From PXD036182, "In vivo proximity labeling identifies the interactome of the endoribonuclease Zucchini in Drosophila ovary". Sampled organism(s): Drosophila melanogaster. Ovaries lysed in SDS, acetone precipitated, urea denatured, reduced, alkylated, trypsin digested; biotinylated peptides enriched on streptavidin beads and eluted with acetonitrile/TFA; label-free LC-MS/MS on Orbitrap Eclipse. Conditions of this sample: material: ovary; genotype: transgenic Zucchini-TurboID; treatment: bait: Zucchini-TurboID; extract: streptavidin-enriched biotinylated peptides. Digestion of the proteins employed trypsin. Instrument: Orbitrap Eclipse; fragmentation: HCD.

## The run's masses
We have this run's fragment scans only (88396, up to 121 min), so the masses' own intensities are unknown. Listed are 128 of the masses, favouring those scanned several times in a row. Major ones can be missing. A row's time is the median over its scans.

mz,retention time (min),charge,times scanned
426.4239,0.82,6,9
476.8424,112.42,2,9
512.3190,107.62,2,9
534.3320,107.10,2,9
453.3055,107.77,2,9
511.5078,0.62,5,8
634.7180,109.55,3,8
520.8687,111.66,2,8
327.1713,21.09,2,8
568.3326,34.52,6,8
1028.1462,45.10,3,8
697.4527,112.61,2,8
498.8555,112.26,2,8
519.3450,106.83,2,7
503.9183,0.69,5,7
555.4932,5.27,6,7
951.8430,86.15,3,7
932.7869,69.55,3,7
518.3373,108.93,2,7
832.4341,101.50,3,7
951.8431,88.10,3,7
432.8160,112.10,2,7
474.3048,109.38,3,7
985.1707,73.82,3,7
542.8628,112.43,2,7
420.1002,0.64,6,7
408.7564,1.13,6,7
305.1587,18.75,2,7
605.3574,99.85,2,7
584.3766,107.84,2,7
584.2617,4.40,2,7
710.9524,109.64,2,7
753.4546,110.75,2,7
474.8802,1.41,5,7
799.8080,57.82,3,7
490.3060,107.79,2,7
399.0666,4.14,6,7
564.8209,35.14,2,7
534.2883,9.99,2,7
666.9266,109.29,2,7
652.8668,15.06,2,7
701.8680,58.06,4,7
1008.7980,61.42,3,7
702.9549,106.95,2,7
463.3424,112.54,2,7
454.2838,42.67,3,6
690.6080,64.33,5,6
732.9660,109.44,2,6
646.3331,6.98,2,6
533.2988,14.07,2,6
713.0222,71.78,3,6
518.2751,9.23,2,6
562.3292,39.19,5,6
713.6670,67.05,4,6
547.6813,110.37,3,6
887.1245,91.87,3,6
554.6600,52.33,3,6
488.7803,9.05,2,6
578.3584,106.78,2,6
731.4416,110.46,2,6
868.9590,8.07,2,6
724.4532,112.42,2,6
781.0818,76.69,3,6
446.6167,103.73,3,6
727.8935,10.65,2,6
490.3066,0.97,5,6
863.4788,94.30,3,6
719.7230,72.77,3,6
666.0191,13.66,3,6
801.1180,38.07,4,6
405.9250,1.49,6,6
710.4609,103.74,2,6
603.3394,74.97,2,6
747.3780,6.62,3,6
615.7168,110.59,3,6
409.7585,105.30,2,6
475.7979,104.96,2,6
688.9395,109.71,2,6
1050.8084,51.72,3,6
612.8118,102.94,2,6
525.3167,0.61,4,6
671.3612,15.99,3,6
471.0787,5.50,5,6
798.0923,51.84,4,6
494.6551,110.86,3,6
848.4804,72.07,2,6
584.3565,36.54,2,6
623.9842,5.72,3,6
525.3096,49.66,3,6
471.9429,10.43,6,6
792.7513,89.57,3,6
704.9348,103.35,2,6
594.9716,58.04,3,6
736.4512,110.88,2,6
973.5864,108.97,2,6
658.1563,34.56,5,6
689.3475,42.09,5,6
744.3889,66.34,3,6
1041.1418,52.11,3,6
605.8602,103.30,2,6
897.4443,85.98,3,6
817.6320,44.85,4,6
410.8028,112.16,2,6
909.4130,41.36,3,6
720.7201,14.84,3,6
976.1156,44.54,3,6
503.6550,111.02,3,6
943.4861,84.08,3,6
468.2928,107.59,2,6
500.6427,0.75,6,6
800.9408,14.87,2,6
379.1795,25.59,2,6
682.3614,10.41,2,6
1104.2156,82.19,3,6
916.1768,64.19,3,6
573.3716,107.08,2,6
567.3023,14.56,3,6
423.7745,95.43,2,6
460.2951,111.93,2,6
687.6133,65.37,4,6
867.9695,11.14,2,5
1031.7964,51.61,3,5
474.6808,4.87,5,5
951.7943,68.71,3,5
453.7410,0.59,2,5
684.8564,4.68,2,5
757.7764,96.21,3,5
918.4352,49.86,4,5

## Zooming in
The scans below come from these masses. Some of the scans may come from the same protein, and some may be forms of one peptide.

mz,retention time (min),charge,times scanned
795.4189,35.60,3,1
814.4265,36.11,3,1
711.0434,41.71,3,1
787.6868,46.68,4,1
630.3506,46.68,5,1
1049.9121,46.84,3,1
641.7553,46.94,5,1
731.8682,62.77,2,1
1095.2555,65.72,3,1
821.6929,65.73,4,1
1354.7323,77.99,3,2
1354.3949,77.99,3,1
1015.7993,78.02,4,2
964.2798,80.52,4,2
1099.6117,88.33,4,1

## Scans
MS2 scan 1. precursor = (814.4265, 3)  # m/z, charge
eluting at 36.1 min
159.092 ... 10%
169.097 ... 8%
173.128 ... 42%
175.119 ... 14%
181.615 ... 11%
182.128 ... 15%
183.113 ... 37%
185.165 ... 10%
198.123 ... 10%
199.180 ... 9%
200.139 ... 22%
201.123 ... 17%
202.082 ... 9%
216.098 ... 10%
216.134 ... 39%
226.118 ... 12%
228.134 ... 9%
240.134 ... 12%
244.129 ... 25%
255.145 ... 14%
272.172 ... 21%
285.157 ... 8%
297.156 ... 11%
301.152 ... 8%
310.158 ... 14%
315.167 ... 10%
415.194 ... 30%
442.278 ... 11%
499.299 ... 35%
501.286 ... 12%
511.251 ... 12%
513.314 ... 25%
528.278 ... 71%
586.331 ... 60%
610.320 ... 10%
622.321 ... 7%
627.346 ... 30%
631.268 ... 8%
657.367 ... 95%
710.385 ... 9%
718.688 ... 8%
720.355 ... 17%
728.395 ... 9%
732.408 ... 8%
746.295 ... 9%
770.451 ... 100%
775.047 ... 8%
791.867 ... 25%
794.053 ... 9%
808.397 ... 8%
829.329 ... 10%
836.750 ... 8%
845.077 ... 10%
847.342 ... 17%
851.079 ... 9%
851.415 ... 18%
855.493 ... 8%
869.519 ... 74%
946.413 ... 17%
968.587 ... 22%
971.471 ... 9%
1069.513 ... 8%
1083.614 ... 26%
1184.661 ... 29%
Proposed sequence: (+57.02)-SVGNIVTGTDQQTDVVIASGGLPR (0.70)
Source protein: Importin subunit alpha (Pen, P52295), if the peptide is right
Peak identities: [(173.128, "int(VT-CO)"), (175.119, "y1"), (183.113, "int(VT-H2O)"), (200.139, "int(NI-CO)"), (201.123, "int(VT)"), (202.082, "int(SGG)"), (216.098, "int(ASG)"), (216.134, "a2"), (226.118, "b2-H2O"), (228.134, "int(NI)"), (244.129, "b2"), (255.145, "y2-NH3"), (272.172, "y2"), (285.157, "y6-NH3(2+)"), (301.152, "b3"), (315.167, "int(SGGL)"), (415.194, "b4"), (442.278, "y4"), (499.299, "y5"), (511.251, "b5-NH3"), (528.278, "b5"), (586.331, "y6"), (610.320, "b6-NH3"), (627.346, "b6"), (657.367, "y7"), (710.385, "b7-H2O"), (728.395, "b7"), (770.451, "y8"), (869.519, "y9"), (968.587, "y10"), (1083.614, "y11"), (1184.661, "y12")]

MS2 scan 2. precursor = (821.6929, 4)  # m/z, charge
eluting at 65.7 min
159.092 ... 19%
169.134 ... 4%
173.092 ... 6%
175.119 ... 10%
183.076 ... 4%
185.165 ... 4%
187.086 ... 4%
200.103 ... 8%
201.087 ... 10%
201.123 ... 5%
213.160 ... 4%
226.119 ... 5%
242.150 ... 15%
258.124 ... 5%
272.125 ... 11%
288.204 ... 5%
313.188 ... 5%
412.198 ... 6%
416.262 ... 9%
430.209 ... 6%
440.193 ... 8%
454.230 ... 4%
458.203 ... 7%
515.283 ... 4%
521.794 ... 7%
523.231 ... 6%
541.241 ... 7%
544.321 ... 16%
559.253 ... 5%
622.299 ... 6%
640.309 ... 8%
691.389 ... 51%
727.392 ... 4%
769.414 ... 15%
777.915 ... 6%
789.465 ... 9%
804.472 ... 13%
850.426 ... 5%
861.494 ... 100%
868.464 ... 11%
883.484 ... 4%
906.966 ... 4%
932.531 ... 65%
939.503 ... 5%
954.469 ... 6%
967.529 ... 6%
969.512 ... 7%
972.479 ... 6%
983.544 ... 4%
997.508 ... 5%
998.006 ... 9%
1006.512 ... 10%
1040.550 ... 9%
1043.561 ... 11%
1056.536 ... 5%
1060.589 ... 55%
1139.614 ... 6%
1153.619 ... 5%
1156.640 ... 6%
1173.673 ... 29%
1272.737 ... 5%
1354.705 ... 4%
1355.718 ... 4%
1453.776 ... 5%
Proposed sequence: EAAWTVSNITAGNQKQIQAVIQAGIFQQLR (0.99)
Source protein: Importin subunit alpha (Pen, P52295)
Peak identities: [(159.092, "imm W"), (173.092, "a2"), (175.119, "y1"), (183.076, "b2-H2O"), (185.165, "int(VI-CO)"), (200.103, "int(QA)"), (201.087, "b2"), (201.123, "int(TV)"), (213.160, "int(VI)"), (242.150, "int(QI)"), (258.124, "int(AW)"), (272.125, "b3"), (288.204, "y2"), (313.188, "int(IQA)"), (416.262, "y3"), (430.209, "a4"), (440.193, "b4-H2O"), (458.203, "b4"), (541.241, "b5-H2O"), (544.321, "y4"), (559.253, "b5"), (640.309, "b6-H2O"), (691.389, "y5"), (804.472, "y6"), (850.426, "b16(2+)"), (861.494, "y7"), (906.966, "b17(2+)"), (932.531, "y8"), (954.469, "b9-H2O"), (972.479, "b9"), (997.508, "b19-H2O(2+)"), (998.006, "b19-NH3(2+)"), (1006.512, "b19(2+)"), (1043.561, "y9-NH3"), (1060.589, "y9"), (1156.640, "y21(2+)"), (1173.673, "y10"), (1272.737, "y11")]

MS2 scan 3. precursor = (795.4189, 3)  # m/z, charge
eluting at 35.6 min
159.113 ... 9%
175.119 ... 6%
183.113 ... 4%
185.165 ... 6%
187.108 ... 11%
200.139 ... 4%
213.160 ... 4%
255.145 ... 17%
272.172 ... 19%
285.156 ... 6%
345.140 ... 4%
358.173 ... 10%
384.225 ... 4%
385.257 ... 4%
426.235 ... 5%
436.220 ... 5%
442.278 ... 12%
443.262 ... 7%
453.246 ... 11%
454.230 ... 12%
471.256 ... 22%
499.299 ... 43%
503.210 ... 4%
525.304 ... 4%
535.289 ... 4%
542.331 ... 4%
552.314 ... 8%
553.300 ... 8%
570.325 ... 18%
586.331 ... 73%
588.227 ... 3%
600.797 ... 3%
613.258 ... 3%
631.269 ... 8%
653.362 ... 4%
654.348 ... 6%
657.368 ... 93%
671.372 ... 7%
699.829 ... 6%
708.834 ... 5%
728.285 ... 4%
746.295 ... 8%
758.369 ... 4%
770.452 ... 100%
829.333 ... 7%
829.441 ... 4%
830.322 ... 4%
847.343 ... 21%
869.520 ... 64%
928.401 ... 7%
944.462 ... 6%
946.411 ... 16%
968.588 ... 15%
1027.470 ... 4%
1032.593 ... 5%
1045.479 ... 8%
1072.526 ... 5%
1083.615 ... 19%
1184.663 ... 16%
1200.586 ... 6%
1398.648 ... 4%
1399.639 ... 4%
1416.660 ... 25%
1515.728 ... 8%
Proposed sequence: SVGNIVTGTDQQTDVVIASGGLPR (0.99)
Source protein: Importin subunit alpha (Pen, P52295)
Peak identities: [(159.113, "a2"), (175.119, "y1"), (185.165, "int(IV-CO)"), (187.108, "b2"), (213.160, "int(IV)"), (255.145, "y2-NH3"), (272.172, "y2"), (285.156, "y6-NH3(2+)"), (345.140, "int(TDQ)"), (358.173, "b4"), (384.225, "int(VGNI)"), (385.257, "y3"), (442.278, "y4"), (443.262, "a5"), (453.246, "b5-H2O"), (454.230, "b5-NH3"), (471.256, "b5"), (499.299, "y5"), (542.331, "a6"), (552.314, "b6-H2O"), (553.300, "b6-NH3"), (570.325, "b6"), (586.331, "y6"), (653.362, "b7-H2O"), (654.348, "b7-NH3"), (657.368, "y7"), (671.372, "b7"), (770.452, "y8"), (829.441, "b9"), (869.520, "y9"), (944.462, "b10"), (968.588, "y10"), (1072.526, "b11"), (1083.615, "y11"), (1184.663, "y12"), (1200.586, "b12"), (1398.648, "b14-H2O"), (1399.639, "b14-NH3"), (1416.660, "b14"), (1515.728, "b15")]

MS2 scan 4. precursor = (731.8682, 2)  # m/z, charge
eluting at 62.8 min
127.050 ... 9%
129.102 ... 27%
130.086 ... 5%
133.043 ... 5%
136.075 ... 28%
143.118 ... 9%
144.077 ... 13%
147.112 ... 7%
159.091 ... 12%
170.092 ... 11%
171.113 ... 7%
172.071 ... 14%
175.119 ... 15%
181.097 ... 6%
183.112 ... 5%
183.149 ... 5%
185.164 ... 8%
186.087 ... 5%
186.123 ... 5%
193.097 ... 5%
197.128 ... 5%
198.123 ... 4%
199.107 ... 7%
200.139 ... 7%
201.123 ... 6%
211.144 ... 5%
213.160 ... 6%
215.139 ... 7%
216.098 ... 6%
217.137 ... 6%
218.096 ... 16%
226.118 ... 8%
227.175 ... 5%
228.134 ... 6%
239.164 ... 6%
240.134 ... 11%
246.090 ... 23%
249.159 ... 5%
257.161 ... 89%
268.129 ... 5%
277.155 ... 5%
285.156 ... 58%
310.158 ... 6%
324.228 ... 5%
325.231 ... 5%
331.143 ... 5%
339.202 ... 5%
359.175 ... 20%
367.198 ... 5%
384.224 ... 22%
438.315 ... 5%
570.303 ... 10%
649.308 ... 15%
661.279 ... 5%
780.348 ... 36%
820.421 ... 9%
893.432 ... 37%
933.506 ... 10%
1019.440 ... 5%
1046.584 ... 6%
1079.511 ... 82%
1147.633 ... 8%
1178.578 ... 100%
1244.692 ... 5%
Proposed sequence: (+57.02)-NIVWLMSNLC(+57.02)R (0.80)
Source protein: Importin subunit alpha (Pen, P52295), if the peptide is right
Peak identities: [(133.043, "imm C(cam)"), (144.077, "a1"), (159.091, "imm W"), (172.071, "b1"), (175.119, "y1"), (185.164, "int(IV-CO)"), (200.139, "int(NL-CO)"), (213.160, "int(IV)"), (228.134, "int(NL)"), (257.161, "a2"), (268.129, "b2-NH3"), (285.156, "b2"), (367.198, "b3-NH3"), (384.224, "b3"), (570.303, "b4"), (649.308, "y5"), (780.348, "y6"), (893.432, "y7"), (1079.511, "y8"), (1178.578, "y9")]

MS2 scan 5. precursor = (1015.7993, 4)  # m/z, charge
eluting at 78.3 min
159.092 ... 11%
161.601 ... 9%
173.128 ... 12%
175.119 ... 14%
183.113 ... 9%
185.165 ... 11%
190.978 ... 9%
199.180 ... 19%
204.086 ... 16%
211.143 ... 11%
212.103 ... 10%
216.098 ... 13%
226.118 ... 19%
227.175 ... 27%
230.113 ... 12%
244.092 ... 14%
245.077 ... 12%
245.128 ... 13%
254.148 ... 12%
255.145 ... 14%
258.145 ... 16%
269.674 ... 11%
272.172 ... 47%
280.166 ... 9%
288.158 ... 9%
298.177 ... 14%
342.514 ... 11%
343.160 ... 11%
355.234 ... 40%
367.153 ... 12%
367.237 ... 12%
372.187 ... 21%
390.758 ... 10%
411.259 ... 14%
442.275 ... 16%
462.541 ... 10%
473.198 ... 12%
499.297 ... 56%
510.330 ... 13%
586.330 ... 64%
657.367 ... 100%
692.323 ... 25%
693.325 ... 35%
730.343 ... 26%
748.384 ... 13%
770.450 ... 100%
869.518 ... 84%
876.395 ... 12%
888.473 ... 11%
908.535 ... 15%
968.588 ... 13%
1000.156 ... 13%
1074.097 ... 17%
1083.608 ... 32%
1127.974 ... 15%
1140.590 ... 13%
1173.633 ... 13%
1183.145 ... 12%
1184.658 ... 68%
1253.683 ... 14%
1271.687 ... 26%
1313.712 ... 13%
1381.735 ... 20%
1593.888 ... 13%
Compared with scan 3, the neutral mass is about 1675.93 Da heavier. Recurring here: scan 3's y5, y6, y7, y8, y9, y10, y11 and y12.
Proposed sequence: LLQMDEPSIIVPALRSVGNIVTGTDQQTDVVIASGGLPR (0.90)
Source protein: Importin subunit alpha (Pen, P52295)
Peak identities: [(175.119, "y1"), (199.180, "a2"), (211.143, "int(LP)"), (212.103, "int(QT-H2O)"), (216.098, "int(ASG)"), (227.175, "b2"), (230.113, "int(QT)"), (244.092, "int(DQ)"), (245.077, "int(DE)"), (255.145, "y2-NH3"), (258.145, "int(VTG)"), (272.172, "y2"), (280.166, "int(PSI-H2O)"), (298.177, "int(PSI)"), (355.234, "b3"), (411.259, "int(PSII)"), (442.275, "y4"), (473.198, "int(TDQQ)"), (499.297, "y5"), (510.330, "int(PSIIV)"), (586.330, "y6"), (657.367, "y7"), (730.343, "b6"), (770.450, "y8"), (869.518, "y9"), (968.588, "y10"), (1074.097, "b20(2+)"), (1083.608, "y11"), (1140.590, "b10"), (1184.658, "y12")]

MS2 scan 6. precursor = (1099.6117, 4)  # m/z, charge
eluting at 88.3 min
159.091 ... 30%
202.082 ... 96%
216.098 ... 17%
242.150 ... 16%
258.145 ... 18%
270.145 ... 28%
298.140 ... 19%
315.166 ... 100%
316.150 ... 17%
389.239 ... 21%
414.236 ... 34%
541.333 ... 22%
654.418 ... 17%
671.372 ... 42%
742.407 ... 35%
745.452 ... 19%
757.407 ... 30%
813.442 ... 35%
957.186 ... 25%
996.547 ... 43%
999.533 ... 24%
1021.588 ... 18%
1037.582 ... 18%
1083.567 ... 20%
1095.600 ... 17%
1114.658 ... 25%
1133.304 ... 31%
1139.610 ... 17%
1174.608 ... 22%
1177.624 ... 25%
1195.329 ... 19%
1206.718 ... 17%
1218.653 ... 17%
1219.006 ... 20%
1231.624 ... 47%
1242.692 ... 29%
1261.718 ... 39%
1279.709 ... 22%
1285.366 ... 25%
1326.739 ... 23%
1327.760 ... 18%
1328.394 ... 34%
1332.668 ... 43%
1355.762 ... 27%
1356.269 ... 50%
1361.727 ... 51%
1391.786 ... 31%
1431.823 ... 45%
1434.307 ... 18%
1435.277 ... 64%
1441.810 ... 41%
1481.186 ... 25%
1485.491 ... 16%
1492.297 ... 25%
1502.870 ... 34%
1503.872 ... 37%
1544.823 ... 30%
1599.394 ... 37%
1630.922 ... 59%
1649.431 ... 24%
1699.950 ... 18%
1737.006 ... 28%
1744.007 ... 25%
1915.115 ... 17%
Proposed sequence: SNIVKEAAWTVSNITAGNQKQIQAVIQAGIFQQLRTVLEK (0.90)
Source protein: Importin subunit alpha (Pen, P52295)
Peak identities: [(159.091, "imm W"), (202.082, "b2"), (242.150, "int(QI)"), (258.145, "y2-H2O"), (298.140, "b3-NH3"), (315.166, "b3"), (389.239, "y3"), (414.236, "b4"), (671.372, "b6"), (742.407, "b7"), (745.452, "y6"), (757.407, "b14(2+)"), (813.442, "b8"), (999.533, "b9"), (1021.588, "y18(2+)"), (1114.658, "y9"), (1177.624, "b22(2+)"), (1261.718, "y10"), (1285.366, "y35(3+)"), (1355.762, "y24(2+)"), (1356.269, "y24(2+) M+1"), (1431.823, "y12"), (1441.810, "y26(2+)"), (1502.870, "y13"), (1503.872, "y13 M+1"), (1630.922, "y14"), (1744.007, "y15")]

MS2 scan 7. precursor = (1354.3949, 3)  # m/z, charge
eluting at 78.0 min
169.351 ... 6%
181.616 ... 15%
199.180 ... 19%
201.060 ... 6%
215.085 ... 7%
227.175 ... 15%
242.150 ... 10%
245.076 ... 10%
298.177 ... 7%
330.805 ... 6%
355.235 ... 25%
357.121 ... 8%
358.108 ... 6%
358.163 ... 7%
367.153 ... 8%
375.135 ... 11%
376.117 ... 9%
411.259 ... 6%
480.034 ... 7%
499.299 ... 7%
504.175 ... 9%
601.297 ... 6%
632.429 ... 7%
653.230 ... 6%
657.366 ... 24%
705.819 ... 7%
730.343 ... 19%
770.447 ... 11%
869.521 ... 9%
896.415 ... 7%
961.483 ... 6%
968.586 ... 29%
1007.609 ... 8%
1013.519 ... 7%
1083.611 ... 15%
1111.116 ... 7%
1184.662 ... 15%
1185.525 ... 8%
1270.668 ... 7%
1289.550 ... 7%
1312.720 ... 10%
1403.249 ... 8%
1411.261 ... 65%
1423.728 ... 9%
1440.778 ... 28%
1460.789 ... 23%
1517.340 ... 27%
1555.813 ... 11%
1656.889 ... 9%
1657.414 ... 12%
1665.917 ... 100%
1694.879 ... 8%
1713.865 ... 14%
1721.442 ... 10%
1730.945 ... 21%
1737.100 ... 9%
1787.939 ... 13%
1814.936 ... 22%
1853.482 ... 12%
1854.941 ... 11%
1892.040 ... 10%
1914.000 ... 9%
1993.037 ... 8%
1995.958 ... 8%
Proposed sequence: LLQMDEPSIIVPALRSVGNIVTGTDQQTDVVIASGGLPR with an M+1 precursor (0.99)
Source protein: Importin subunit alpha (Pen, P52295)
Peak identities: [(199.180, "a2"), (227.175, "b2"), (242.150, "int(LQ)"), (245.076, "int(DE)"), (298.177, "int(PSI)"), (355.235, "b3"), (358.108, "int(MDE-H2O)"), (375.135, "int(QMD)"), (376.117, "int(MDE)"), (411.259, "int(PSII)"), (499.299, "y5"), (504.175, "int(QMDE)"), (601.297, "b5"), (657.366, "y7"), (730.343, "b6"), (770.447, "y8"), (869.521, "y9"), (896.415, "b8-H2O"), (968.586, "y10"), (1083.611, "y11"), (1184.662, "y12"), (1270.668, "y25(2+)"), (1312.720, "y13"), (1411.261, "y28(2+)"), (1423.728, "y14-NH3"), (1440.778, "y14"), (1460.789, "y29(2+)"), (1517.340, "y30(2+)"), (1555.813, "y15"), (1656.889, "y33-H2O(2+)"), (1657.414, "y33-NH3(2+)"), (1665.917, "y33(2+)"), (1713.865, "y17"), (1721.442, "y34-H2O(2+)"), (1787.939, "y35(2+)"), (1814.936, "y18"), (1853.482, "y36(2+)"), (1914.000, "y19")]

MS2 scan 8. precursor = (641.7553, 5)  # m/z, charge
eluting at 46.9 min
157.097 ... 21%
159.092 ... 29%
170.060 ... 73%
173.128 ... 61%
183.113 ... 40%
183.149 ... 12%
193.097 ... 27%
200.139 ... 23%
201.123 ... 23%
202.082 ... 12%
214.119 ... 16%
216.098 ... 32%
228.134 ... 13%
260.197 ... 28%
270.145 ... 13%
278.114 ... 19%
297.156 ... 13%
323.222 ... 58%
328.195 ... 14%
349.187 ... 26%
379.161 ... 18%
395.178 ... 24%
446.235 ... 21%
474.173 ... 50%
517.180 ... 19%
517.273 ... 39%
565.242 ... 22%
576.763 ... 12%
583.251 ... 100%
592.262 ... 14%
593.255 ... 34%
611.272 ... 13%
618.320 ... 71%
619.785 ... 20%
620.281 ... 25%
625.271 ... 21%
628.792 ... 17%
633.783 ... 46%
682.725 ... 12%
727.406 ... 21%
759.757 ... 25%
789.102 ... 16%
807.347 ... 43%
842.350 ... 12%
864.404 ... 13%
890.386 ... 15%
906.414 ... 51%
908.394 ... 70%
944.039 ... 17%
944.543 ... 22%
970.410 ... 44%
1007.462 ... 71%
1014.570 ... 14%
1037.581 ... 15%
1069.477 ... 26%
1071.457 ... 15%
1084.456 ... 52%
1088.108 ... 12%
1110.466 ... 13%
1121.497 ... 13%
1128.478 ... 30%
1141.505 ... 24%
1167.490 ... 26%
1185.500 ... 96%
Proposed sequence: (+57.02)-LGLLLQHNKSNIVKEAAWTVSNITAGNQK (0.30)
Source protein: Importin subunit alpha (Pen, P52295), if the peptide is right
Peak identities: [(159.092, "imm W"), (200.139, "a2"), (228.134, "b2"), (446.235, "y4"), (517.273, "y5"), (618.320, "y6"), (944.039, "b17(2+)"), (944.543, "b17(2+) M+1")]

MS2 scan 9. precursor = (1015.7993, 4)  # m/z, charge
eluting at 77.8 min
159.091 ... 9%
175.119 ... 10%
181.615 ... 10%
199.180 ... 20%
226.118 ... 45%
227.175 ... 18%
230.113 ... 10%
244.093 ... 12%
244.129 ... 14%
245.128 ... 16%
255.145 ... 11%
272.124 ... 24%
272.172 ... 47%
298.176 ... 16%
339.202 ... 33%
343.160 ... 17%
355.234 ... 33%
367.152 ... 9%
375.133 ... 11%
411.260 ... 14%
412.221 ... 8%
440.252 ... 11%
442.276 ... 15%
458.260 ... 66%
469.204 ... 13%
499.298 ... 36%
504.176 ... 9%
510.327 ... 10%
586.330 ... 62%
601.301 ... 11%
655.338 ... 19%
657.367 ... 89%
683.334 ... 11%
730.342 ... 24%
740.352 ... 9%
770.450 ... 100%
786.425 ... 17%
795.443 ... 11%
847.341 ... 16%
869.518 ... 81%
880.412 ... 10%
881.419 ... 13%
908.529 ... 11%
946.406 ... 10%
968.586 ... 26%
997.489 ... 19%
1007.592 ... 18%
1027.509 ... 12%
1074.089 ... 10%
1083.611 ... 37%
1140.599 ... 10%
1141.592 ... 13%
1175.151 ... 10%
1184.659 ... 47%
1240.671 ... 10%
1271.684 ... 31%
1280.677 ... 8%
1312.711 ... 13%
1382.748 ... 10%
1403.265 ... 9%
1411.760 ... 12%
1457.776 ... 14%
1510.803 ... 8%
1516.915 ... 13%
The same precursor as scan 5 and at about the same time. Shared peaks include scan 5's y5, y6, y7, y8, y9, y10, y11 and y12.
Proposed sequence: LLQMDEPSIIVPALRSVGNIVTGTDQQTDVVIASGGLPR (0.99)
Source protein: Importin subunit alpha (Pen, P52295)
Peak identities: [(175.119, "y1"), (199.180, "a2"), (226.118, "int(SVG-H2O)"), (227.175, "b2"), (230.113, "int(QT)"), (244.093, "int(DQ)"), (244.129, "int(SVG)"), (255.145, "y2-NH3"), (272.172, "y2"), (298.176, "int(PSI)"), (355.234, "b3"), (375.133, "int(QMD)"), (411.260, "int(PSII)"), (442.276, "y4"), (499.298, "y5"), (504.176, "int(QMDE)"), (510.327, "int(PSIIV)"), (586.330, "y6"), (601.301, "b5"), (657.367, "y7"), (730.342, "b6"), (770.450, "y8"), (869.518, "y9"), (968.586, "y10"), (1027.509, "b9"), (1074.089, "b20(2+)"), (1083.611, "y11"), (1140.599, "b10"), (1141.592, "b10 M+1"), (1184.659, "y12"), (1312.711, "y13")]

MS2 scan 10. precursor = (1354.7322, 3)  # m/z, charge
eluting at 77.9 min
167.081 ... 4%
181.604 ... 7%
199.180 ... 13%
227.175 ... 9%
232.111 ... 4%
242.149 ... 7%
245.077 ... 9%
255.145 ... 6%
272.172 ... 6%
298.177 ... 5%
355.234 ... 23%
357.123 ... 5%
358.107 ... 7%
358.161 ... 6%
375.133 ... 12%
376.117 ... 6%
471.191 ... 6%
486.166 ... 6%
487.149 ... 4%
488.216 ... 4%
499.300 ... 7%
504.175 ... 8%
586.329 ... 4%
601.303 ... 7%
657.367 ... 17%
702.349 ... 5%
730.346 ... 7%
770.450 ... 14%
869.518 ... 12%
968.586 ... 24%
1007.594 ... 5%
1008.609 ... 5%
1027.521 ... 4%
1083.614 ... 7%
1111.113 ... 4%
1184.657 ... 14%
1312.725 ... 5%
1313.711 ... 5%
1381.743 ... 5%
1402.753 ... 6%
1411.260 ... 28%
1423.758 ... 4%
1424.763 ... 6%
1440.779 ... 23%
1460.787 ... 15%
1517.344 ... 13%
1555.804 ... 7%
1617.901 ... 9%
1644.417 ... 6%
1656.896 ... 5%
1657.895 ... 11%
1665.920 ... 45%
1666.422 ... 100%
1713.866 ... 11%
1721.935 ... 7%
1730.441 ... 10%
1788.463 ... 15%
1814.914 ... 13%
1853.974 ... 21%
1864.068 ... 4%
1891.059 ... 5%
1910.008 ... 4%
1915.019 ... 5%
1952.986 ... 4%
Proposed sequence: LLQMDEPSIIVPALRSVGNIVTGTDQQTDVVIASGGLPR with an M+2 precursor (0.99)
Source protein: Importin subunit alpha (Pen, P52295)
Peak identities: [(199.180, "a2"), (227.175, "b2"), (242.149, "int(LQ)"), (245.077, "int(DE)"), (255.145, "y2-NH3"), (272.172, "y2"), (298.177, "int(PSI)"), (355.234, "b3"), (358.107, "int(MDE-H2O)"), (375.133, "int(QMD)"), (376.117, "int(MDE)"), (488.216, "int(LQMD)"), (499.300, "y5"), (504.175, "int(QMDE)"), (586.329, "y6"), (601.303, "b5"), (657.367, "y7"), (702.349, "a6"), (730.346, "b6"), (770.450, "y8"), (869.518, "y9"), (968.586, "y10"), (1027.521, "b9"), (1083.614, "y11"), (1184.657, "y12"), (1312.725, "y13"), (1402.753, "y28-NH3(2+)"), (1411.260, "y28(2+)"), (1423.758, "y14-NH3"), (1424.763, "y14-NH3 M+1"), (1440.779, "y14"), (1460.787, "y29(2+)"), (1517.344, "y30(2+)"), (1555.804, "y15"), (1656.896, "y33-H2O(2+)"), (1665.920, "y33(2+)"), (1666.422, "y33(2+) M+1"), (1713.866, "y17"), (1721.935, "y34-NH3(2+)"), (1730.441, "y34(2+)"), (1814.914, "y18")]

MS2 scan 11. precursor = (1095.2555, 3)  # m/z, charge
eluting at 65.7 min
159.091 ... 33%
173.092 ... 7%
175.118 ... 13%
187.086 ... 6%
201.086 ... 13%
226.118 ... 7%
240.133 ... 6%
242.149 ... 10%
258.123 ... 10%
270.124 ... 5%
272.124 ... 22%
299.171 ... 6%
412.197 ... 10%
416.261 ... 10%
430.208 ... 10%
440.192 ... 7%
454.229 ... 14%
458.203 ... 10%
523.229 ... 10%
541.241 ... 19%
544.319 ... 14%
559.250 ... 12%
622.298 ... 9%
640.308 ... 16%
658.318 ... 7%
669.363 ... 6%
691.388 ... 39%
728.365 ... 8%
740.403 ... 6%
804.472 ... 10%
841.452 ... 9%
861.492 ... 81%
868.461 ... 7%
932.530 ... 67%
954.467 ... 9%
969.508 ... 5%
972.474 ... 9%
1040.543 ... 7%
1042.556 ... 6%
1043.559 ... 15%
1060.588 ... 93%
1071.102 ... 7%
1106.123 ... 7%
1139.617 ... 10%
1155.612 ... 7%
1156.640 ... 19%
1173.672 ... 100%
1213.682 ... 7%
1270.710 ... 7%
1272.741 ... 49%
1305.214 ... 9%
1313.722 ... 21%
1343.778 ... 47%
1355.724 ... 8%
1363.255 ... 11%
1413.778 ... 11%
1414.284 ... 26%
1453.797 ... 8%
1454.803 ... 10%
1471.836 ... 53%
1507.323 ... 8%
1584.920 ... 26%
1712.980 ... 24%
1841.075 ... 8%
The same neutral mass as scan 2, in a different charge state and at about the same time. Shared peaks include that scan's y5, y6, y7, y8, y9, y10, y11 and y21(2+).
Proposed sequence: EAAWTVSNITAGNQKQIQAVIQAGIFQQLR (0.99)
Source protein: Importin subunit alpha (Pen, P52295)
Peak identities: [(159.091, "imm W"), (173.092, "a2"), (175.118, "y1"), (201.086, "b2"), (242.149, "int(QI)"), (258.123, "int(AW)"), (272.124, "b3"), (299.171, "int(QAV)"), (416.261, "y3"), (430.208, "a4"), (440.192, "b4-H2O"), (458.203, "b4"), (541.241, "b5-H2O"), (544.319, "y4"), (559.250, "b5"), (640.308, "b6-H2O"), (658.318, "b6"), (691.388, "y5"), (804.472, "y6"), (861.492, "y7"), (932.530, "y8"), (954.467, "b9-H2O"), (972.474, "b9"), (1043.559, "y9-NH3"), (1060.588, "y9"), (1106.123, "y20(2+)"), (1156.640, "y21(2+)"), (1173.672, "y10"), (1272.741, "y11"), (1305.214, "y24-NH3(2+)"), (1313.722, "y24(2+)"), (1343.778, "y12"), (1363.255, "y25(2+)"), (1413.778, "y26(2+)"), (1414.284, "y26(2+) M+1"), (1454.803, "y13-NH3"), (1471.836, "y13"), (1584.920, "y14"), (1712.980, "y15"), (1841.075, "y16")]

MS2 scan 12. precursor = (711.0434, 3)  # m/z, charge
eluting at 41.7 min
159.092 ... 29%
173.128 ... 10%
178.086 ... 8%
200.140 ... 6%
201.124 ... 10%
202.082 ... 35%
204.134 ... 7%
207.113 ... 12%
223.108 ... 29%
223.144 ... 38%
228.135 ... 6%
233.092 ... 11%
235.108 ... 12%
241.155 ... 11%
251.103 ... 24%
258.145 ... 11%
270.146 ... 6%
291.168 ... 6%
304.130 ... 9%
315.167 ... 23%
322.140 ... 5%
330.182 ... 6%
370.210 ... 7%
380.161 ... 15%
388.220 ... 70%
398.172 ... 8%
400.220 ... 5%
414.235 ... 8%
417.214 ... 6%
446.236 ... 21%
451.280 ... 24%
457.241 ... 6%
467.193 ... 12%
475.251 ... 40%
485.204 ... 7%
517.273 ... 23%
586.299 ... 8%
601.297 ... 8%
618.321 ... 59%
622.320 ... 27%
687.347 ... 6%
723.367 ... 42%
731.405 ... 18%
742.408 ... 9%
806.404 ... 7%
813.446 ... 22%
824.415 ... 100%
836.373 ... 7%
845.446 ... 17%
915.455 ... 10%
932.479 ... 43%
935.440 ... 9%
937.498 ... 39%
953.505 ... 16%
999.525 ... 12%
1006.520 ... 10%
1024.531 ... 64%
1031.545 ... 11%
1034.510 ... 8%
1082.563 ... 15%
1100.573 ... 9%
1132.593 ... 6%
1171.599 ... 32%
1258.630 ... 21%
Relative to scan 6, this peptide measures about 2264.31 Da lighter. Shared peaks include scan 6's b2, b3, b4, b7, b8 and b9.
Proposed sequence: SNIVKEAAWTVSNITAGNQK (0.99)
Source protein: Importin subunit alpha (Pen, P52295)
Peak identities: [(159.092, "imm W"), (202.082, "b2"), (258.145, "y2-NH3"), (315.167, "b3"), (400.220, "int(KEAA)"), (414.235, "b4"), (446.236, "y4"), (517.273, "y5"), (601.297, "y6-NH3"), (618.321, "y6"), (731.405, "y7"), (742.408, "b7"), (813.446, "b8"), (845.446, "y8"), (915.455, "y9-NH3"), (932.479, "y9"), (999.525, "b9"), (1031.545, "y10"), (1082.563, "b10-H2O"), (1100.573, "b10"), (1132.593, "y11")]

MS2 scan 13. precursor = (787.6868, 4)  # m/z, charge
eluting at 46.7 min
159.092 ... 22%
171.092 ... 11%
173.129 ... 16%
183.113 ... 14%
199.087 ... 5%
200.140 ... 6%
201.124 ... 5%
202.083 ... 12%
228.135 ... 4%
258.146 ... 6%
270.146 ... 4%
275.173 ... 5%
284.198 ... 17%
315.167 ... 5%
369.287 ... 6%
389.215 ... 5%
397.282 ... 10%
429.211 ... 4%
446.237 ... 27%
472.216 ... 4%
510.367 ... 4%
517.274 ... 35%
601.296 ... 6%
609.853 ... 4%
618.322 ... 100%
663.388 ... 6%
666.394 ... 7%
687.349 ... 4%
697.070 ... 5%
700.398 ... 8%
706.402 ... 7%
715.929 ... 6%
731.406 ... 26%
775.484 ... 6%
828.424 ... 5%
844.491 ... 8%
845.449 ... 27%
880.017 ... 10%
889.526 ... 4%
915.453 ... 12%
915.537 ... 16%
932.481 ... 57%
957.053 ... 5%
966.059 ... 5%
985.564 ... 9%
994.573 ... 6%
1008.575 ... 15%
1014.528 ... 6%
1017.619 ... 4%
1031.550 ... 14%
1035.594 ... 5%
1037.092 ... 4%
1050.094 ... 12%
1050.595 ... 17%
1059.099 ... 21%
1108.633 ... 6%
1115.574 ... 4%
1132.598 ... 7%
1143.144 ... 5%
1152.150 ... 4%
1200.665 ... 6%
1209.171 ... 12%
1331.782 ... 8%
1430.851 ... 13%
Relative to scan 12, the neutral mass is about 1016.61 Da heavier. Recurring here: that scan's y4, y5, y6, y7, y8, y9, y10 and y11. Moved by the same mass: that scan's b3 to 1331.782 (b12 here), b4 to 1430.851 (b13 here).
Proposed sequence: LGLLLQHNKSNIVKEAAWTVSNITAGNQK (0.99)
Source protein: Importin subunit alpha (Pen, P52295)
Peak identities: [(159.092, "imm W"), (173.129, "int(TV-CO)"), (183.113, "int(TV-H2O)"), (200.140, "int(NI-CO)"), (201.124, "int(TV)"), (202.083, "int(SN)"), (228.135, "int(NI)"), (258.146, "y2-NH3"), (275.173, "y2"), (284.198, "b3"), (315.167, "int(SNI)"), (369.287, "a4"), (389.215, "y3"), (397.282, "b4"), (429.211, "y4-NH3"), (446.237, "y4"), (510.367, "b5"), (517.274, "y5"), (601.296, "y6-NH3"), (609.853, "b11(2+)"), (618.322, "y6"), (666.394, "b12(2+)"), (706.402, "b19(3+)"), (715.929, "b13(2+)"), (731.406, "y7"), (775.484, "b7"), (828.424, "y8-NH3"), (844.491, "b15(2+)"), (845.449, "y8"), (880.017, "b16(2+)"), (889.526, "b8"), (915.453, "y9-NH3"), (915.537, "b17(2+)"), (932.481, "y9"), (1008.575, "b18(2+)"), (1014.528, "y10-NH3"), (1017.619, "b9"), (1031.550, "y10"), (1050.094, "b19-H2O(2+)"), (1050.595, "b19-NH3(2+)"), (1059.099, "b19(2+)"), (1108.633, "b20(2+)"), (1115.574, "y11-NH3"), (1132.598, "y11"), (1143.144, "b21-H2O(2+)"), (1152.150, "b21(2+)"), (1209.171, "b22(2+)"), (1331.782, "b12"), (1430.851, "b13")]

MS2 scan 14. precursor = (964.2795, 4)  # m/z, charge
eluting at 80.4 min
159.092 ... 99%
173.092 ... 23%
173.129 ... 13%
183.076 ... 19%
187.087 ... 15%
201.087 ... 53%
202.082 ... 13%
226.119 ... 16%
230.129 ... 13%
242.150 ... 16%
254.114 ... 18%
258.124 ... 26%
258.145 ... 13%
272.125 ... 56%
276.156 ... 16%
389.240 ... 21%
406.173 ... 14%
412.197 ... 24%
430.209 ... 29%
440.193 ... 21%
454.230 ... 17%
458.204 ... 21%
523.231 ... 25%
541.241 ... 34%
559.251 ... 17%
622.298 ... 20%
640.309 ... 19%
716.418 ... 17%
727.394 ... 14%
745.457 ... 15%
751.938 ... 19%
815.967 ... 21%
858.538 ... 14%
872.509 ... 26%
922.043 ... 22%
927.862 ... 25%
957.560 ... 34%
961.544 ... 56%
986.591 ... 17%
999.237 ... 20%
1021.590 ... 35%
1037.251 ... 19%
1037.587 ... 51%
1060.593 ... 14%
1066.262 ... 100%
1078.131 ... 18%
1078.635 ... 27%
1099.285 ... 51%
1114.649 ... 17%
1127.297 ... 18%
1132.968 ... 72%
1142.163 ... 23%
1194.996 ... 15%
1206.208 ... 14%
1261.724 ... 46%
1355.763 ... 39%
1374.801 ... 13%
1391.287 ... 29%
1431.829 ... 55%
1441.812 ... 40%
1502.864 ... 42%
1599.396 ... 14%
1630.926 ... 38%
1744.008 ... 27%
Compared with scan 6, this peptide measures about 541.33 Da lighter. Shared peaks include scan 6's y10, y12, y13, y14, y15, y18(2+), y24(2+) and y26(2+). Moved by the same mass: scan 6's b9 to 458.204 (b4 here).
Proposed sequence: EAAWTVSNITAGNQKQIQAVIQAGIFQQLRTVLEK (0.99)
Source protein: Importin subunit alpha (Pen, P52295)
Peak identities: [(159.092, "imm W"), (173.092, "a2"), (183.076, "b2-H2O"), (201.087, "b2"), (202.082, "int(SN)"), (230.129, "int(AW-CO)"), (242.150, "int(QI)"), (254.114, "b3-H2O"), (258.124, "int(AW)"), (258.145, "y2-H2O"), (272.125, "b3"), (276.156, "y2"), (389.240, "y3"), (430.209, "a4"), (440.193, "b4-H2O"), (458.204, "b4"), (541.241, "b5-H2O"), (559.251, "b5"), (640.309, "b6-H2O"), (716.418, "y12(2+)"), (745.457, "y6"), (751.938, "y13(2+)"), (815.967, "y14(2+)"), (858.538, "y7"), (872.509, "y15(2+)"), (922.043, "y16(2+)"), (927.862, "y25(3+)"), (957.560, "y17(2+)"), (961.544, "y26(3+)"), (986.591, "y8"), (999.237, "y27(3+)"), (1021.590, "y18(2+)"), (1037.251, "y28(3+)"), (1037.587, "y28(3+) M+1"), (1066.262, "y29(3+)"), (1078.131, "y19(2+)"), (1078.635, "y19(2+) M+1"), (1099.285, "y30(3+)"), (1114.649, "y9"), (1132.968, "y31(3+)"), (1142.163, "y20(2+)"), (1194.996, "y32(3+)"), (1206.208, "y21(2+)"), (1261.724, "y10"), (1355.763, "y24(2+)"), (1374.801, "y11"), (1391.287, "y25(2+)"), (1431.829, "y12"), (1441.812, "y26(2+)"), (1502.864, "y13"), (1630.926, "y14"), (1744.008, "y15")]

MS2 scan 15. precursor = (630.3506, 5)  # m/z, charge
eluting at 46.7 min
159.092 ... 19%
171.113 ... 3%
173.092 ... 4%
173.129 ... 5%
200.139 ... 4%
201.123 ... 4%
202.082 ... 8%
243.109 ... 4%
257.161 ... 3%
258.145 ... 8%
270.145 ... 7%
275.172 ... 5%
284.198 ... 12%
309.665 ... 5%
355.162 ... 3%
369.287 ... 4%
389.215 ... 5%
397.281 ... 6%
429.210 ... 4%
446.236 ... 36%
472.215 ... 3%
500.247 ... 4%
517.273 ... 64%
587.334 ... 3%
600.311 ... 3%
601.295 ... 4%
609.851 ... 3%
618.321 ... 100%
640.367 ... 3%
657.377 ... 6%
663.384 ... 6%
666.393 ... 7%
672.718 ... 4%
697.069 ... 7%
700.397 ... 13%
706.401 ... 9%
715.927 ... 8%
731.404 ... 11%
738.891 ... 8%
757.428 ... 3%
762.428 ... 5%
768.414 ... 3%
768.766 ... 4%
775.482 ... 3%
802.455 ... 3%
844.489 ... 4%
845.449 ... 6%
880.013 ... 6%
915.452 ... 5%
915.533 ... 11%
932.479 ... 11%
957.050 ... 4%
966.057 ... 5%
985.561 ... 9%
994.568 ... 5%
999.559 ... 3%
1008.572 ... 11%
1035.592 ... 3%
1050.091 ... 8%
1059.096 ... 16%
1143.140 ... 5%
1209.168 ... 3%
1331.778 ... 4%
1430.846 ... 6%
The same neutral mass as scan 13, in a different charge state and at about the same time. Recurring here: that scan's y2, y3, y4, y5, y6, y7, y8 and y9.
Proposed sequence: LGLLLQHNKSNIVKEAAWTVSNITAGNQK (0.99)
Source protein: Importin subunit alpha (Pen, P52295)
Peak identities: [(159.092, "imm W"), (171.113, "b2"), (173.092, "int(TA)"), (173.129, "int(TV-CO)"), (201.123, "int(TV)"), (202.082, "int(SN)"), (243.109, "int(NQ)"), (257.161, "y2-H2O"), (258.145, "y2-NH3"), (275.172, "y2"), (284.198, "b3"), (309.665, "y6(2+)"), (369.287, "a4"), (389.215, "y3"), (397.281, "b4"), (429.210, "y4-NH3"), (446.236, "y4"), (500.247, "y5-NH3"), (517.273, "y5"), (600.311, "y6-H2O"), (601.295, "y6-NH3"), (609.851, "b11(2+)"), (618.321, "y6"), (666.393, "b12(2+)"), (672.718, "b18(3+)"), (706.401, "b19(3+)"), (715.927, "b13(2+)"), (731.404, "y7"), (775.482, "b7"), (844.489, "b15(2+)"), (845.449, "y8"), (880.013, "b16(2+)"), (915.452, "y9-NH3"), (915.533, "b17(2+)"), (932.479, "y9"), (999.559, "b18-H2O(2+)"), (1008.572, "b18(2+)"), (1050.091, "b19-H2O(2+)"), (1059.096, "b19(2+)"), (1143.140, "b21-H2O(2+)"), (1209.168, "b22(2+)"), (1331.778, "b12"), (1430.846, "b13")]

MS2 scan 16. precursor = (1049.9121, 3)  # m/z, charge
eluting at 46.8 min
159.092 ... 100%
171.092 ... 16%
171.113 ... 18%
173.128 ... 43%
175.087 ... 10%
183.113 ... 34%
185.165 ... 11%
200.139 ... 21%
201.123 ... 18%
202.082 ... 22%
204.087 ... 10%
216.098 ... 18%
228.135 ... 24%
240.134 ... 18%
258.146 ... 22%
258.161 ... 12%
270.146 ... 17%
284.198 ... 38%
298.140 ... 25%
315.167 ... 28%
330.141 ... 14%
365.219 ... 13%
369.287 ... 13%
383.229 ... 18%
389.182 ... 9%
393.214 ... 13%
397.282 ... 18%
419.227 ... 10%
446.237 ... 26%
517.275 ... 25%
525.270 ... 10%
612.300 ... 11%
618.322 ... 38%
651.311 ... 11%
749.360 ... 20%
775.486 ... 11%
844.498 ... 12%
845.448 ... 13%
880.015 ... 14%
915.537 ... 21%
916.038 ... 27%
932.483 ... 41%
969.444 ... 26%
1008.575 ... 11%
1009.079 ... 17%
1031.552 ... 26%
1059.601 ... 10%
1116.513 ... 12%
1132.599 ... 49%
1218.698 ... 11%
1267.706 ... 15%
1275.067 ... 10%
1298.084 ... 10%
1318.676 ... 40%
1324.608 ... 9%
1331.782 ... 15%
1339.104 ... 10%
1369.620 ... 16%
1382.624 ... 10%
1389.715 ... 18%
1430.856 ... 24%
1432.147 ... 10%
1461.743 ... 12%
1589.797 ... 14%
The same neutral mass as scan 15, in a different charge state and at about the same time. The peaks in common include that scan's b16(2+), b17(2+), b18(2+), y4, y5, y6, y8 and y9.
Proposed sequence: LGLLLQHNKSNIVKEAAWTVSNITAGNQK (0.99)
Source protein: Importin subunit alpha (Pen, P52295)
Peak identities: [(159.092, "imm W"), (171.113, "b2"), (173.128, "int(TV-CO)"), (183.113, "int(TV-H2O)"), (200.139, "int(NI-CO)"), (201.123, "int(TV)"), (202.082, "int(SN)"), (228.135, "int(NI)"), (258.146, "y2-NH3"), (284.198, "b3"), (315.167, "int(SNI)"), (369.287, "a4"), (397.282, "b4"), (446.237, "y4"), (517.275, "y5"), (618.322, "y6"), (775.486, "b7"), (844.498, "b15(2+)"), (845.448, "y8"), (880.015, "b16(2+)"), (915.537, "b17(2+)"), (916.038, "b17(2+) M+1"), (932.483, "y9"), (1008.575, "b18(2+)"), (1009.079, "b18(2+) M+1"), (1031.552, "y10"), (1132.599, "y11"), (1218.698, "b11"), (1318.676, "y12"), (1331.782, "b12"), (1389.715, "y13"), (1430.856, "b13"), (1589.797, "y15")]

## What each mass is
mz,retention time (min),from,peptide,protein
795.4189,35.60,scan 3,SVGNIVTGTDQQTDVVIASGGLPR,Pen
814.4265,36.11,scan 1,(+57.02)-SVGNIVTGTDQQTDVVIASGGLPR (uncertain),"Pen, if the peptide is right"
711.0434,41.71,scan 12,SNIVKEAAWTVSNITAGNQK,Pen
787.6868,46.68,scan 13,LGLLLQHNKSNIVKEAAWTVSNITAGNQK,Pen
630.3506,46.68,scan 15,LGLLLQHNKSNIVKEAAWTVSNITAGNQK,Pen
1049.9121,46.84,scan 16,LGLLLQHNKSNIVKEAAWTVSNITAGNQK,Pen
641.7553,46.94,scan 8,(+57.02)-LGLLLQHNKSNIVKEAAWTVSNITAGNQK (only a guess),"Pen, if the peptide is right"
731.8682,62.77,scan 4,(+57.02)-NIVWLMSNLC(+57.02)R (uncertain),"Pen, if the peptide is right"
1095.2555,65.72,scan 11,EAAWTVSNITAGNQKQIQAVIQAGIFQQLR,Pen
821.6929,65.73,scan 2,EAAWTVSNITAGNQKQIQAVIQAGIFQQLR,Pen
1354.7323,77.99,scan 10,LLQMDEPSIIVPALRSVGNIVTGTDQQTDVVIASGGLPR with an M+2 precursor,Pen
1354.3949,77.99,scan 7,LLQMDEPSIIVPALRSVGNIVTGTDQQTDVVIASGGLPR with an M+1 precursor,Pen
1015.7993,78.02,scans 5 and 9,LLQMDEPSIIVPALRSVGNIVTGTDQQTDVVIASGGLPR,Pen
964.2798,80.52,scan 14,EAAWTVSNITAGNQKQIQAVIQAGIFQQLRTVLEK,Pen
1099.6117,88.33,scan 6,SNIVKEAAWTVSNITAGNQKQIQAVIQAGIFQQLRTVLEK,Pen

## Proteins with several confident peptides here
- Scans 2, 3, 5, 6, 7, 9, 10, 11, 12, 13, 14, 15 and 16: 7 peptides of Importin subunit alpha (Pen, P52295). These scans cover residues 290-377 of its 522 residues. Scans 1, 4 and 8 may belong here too.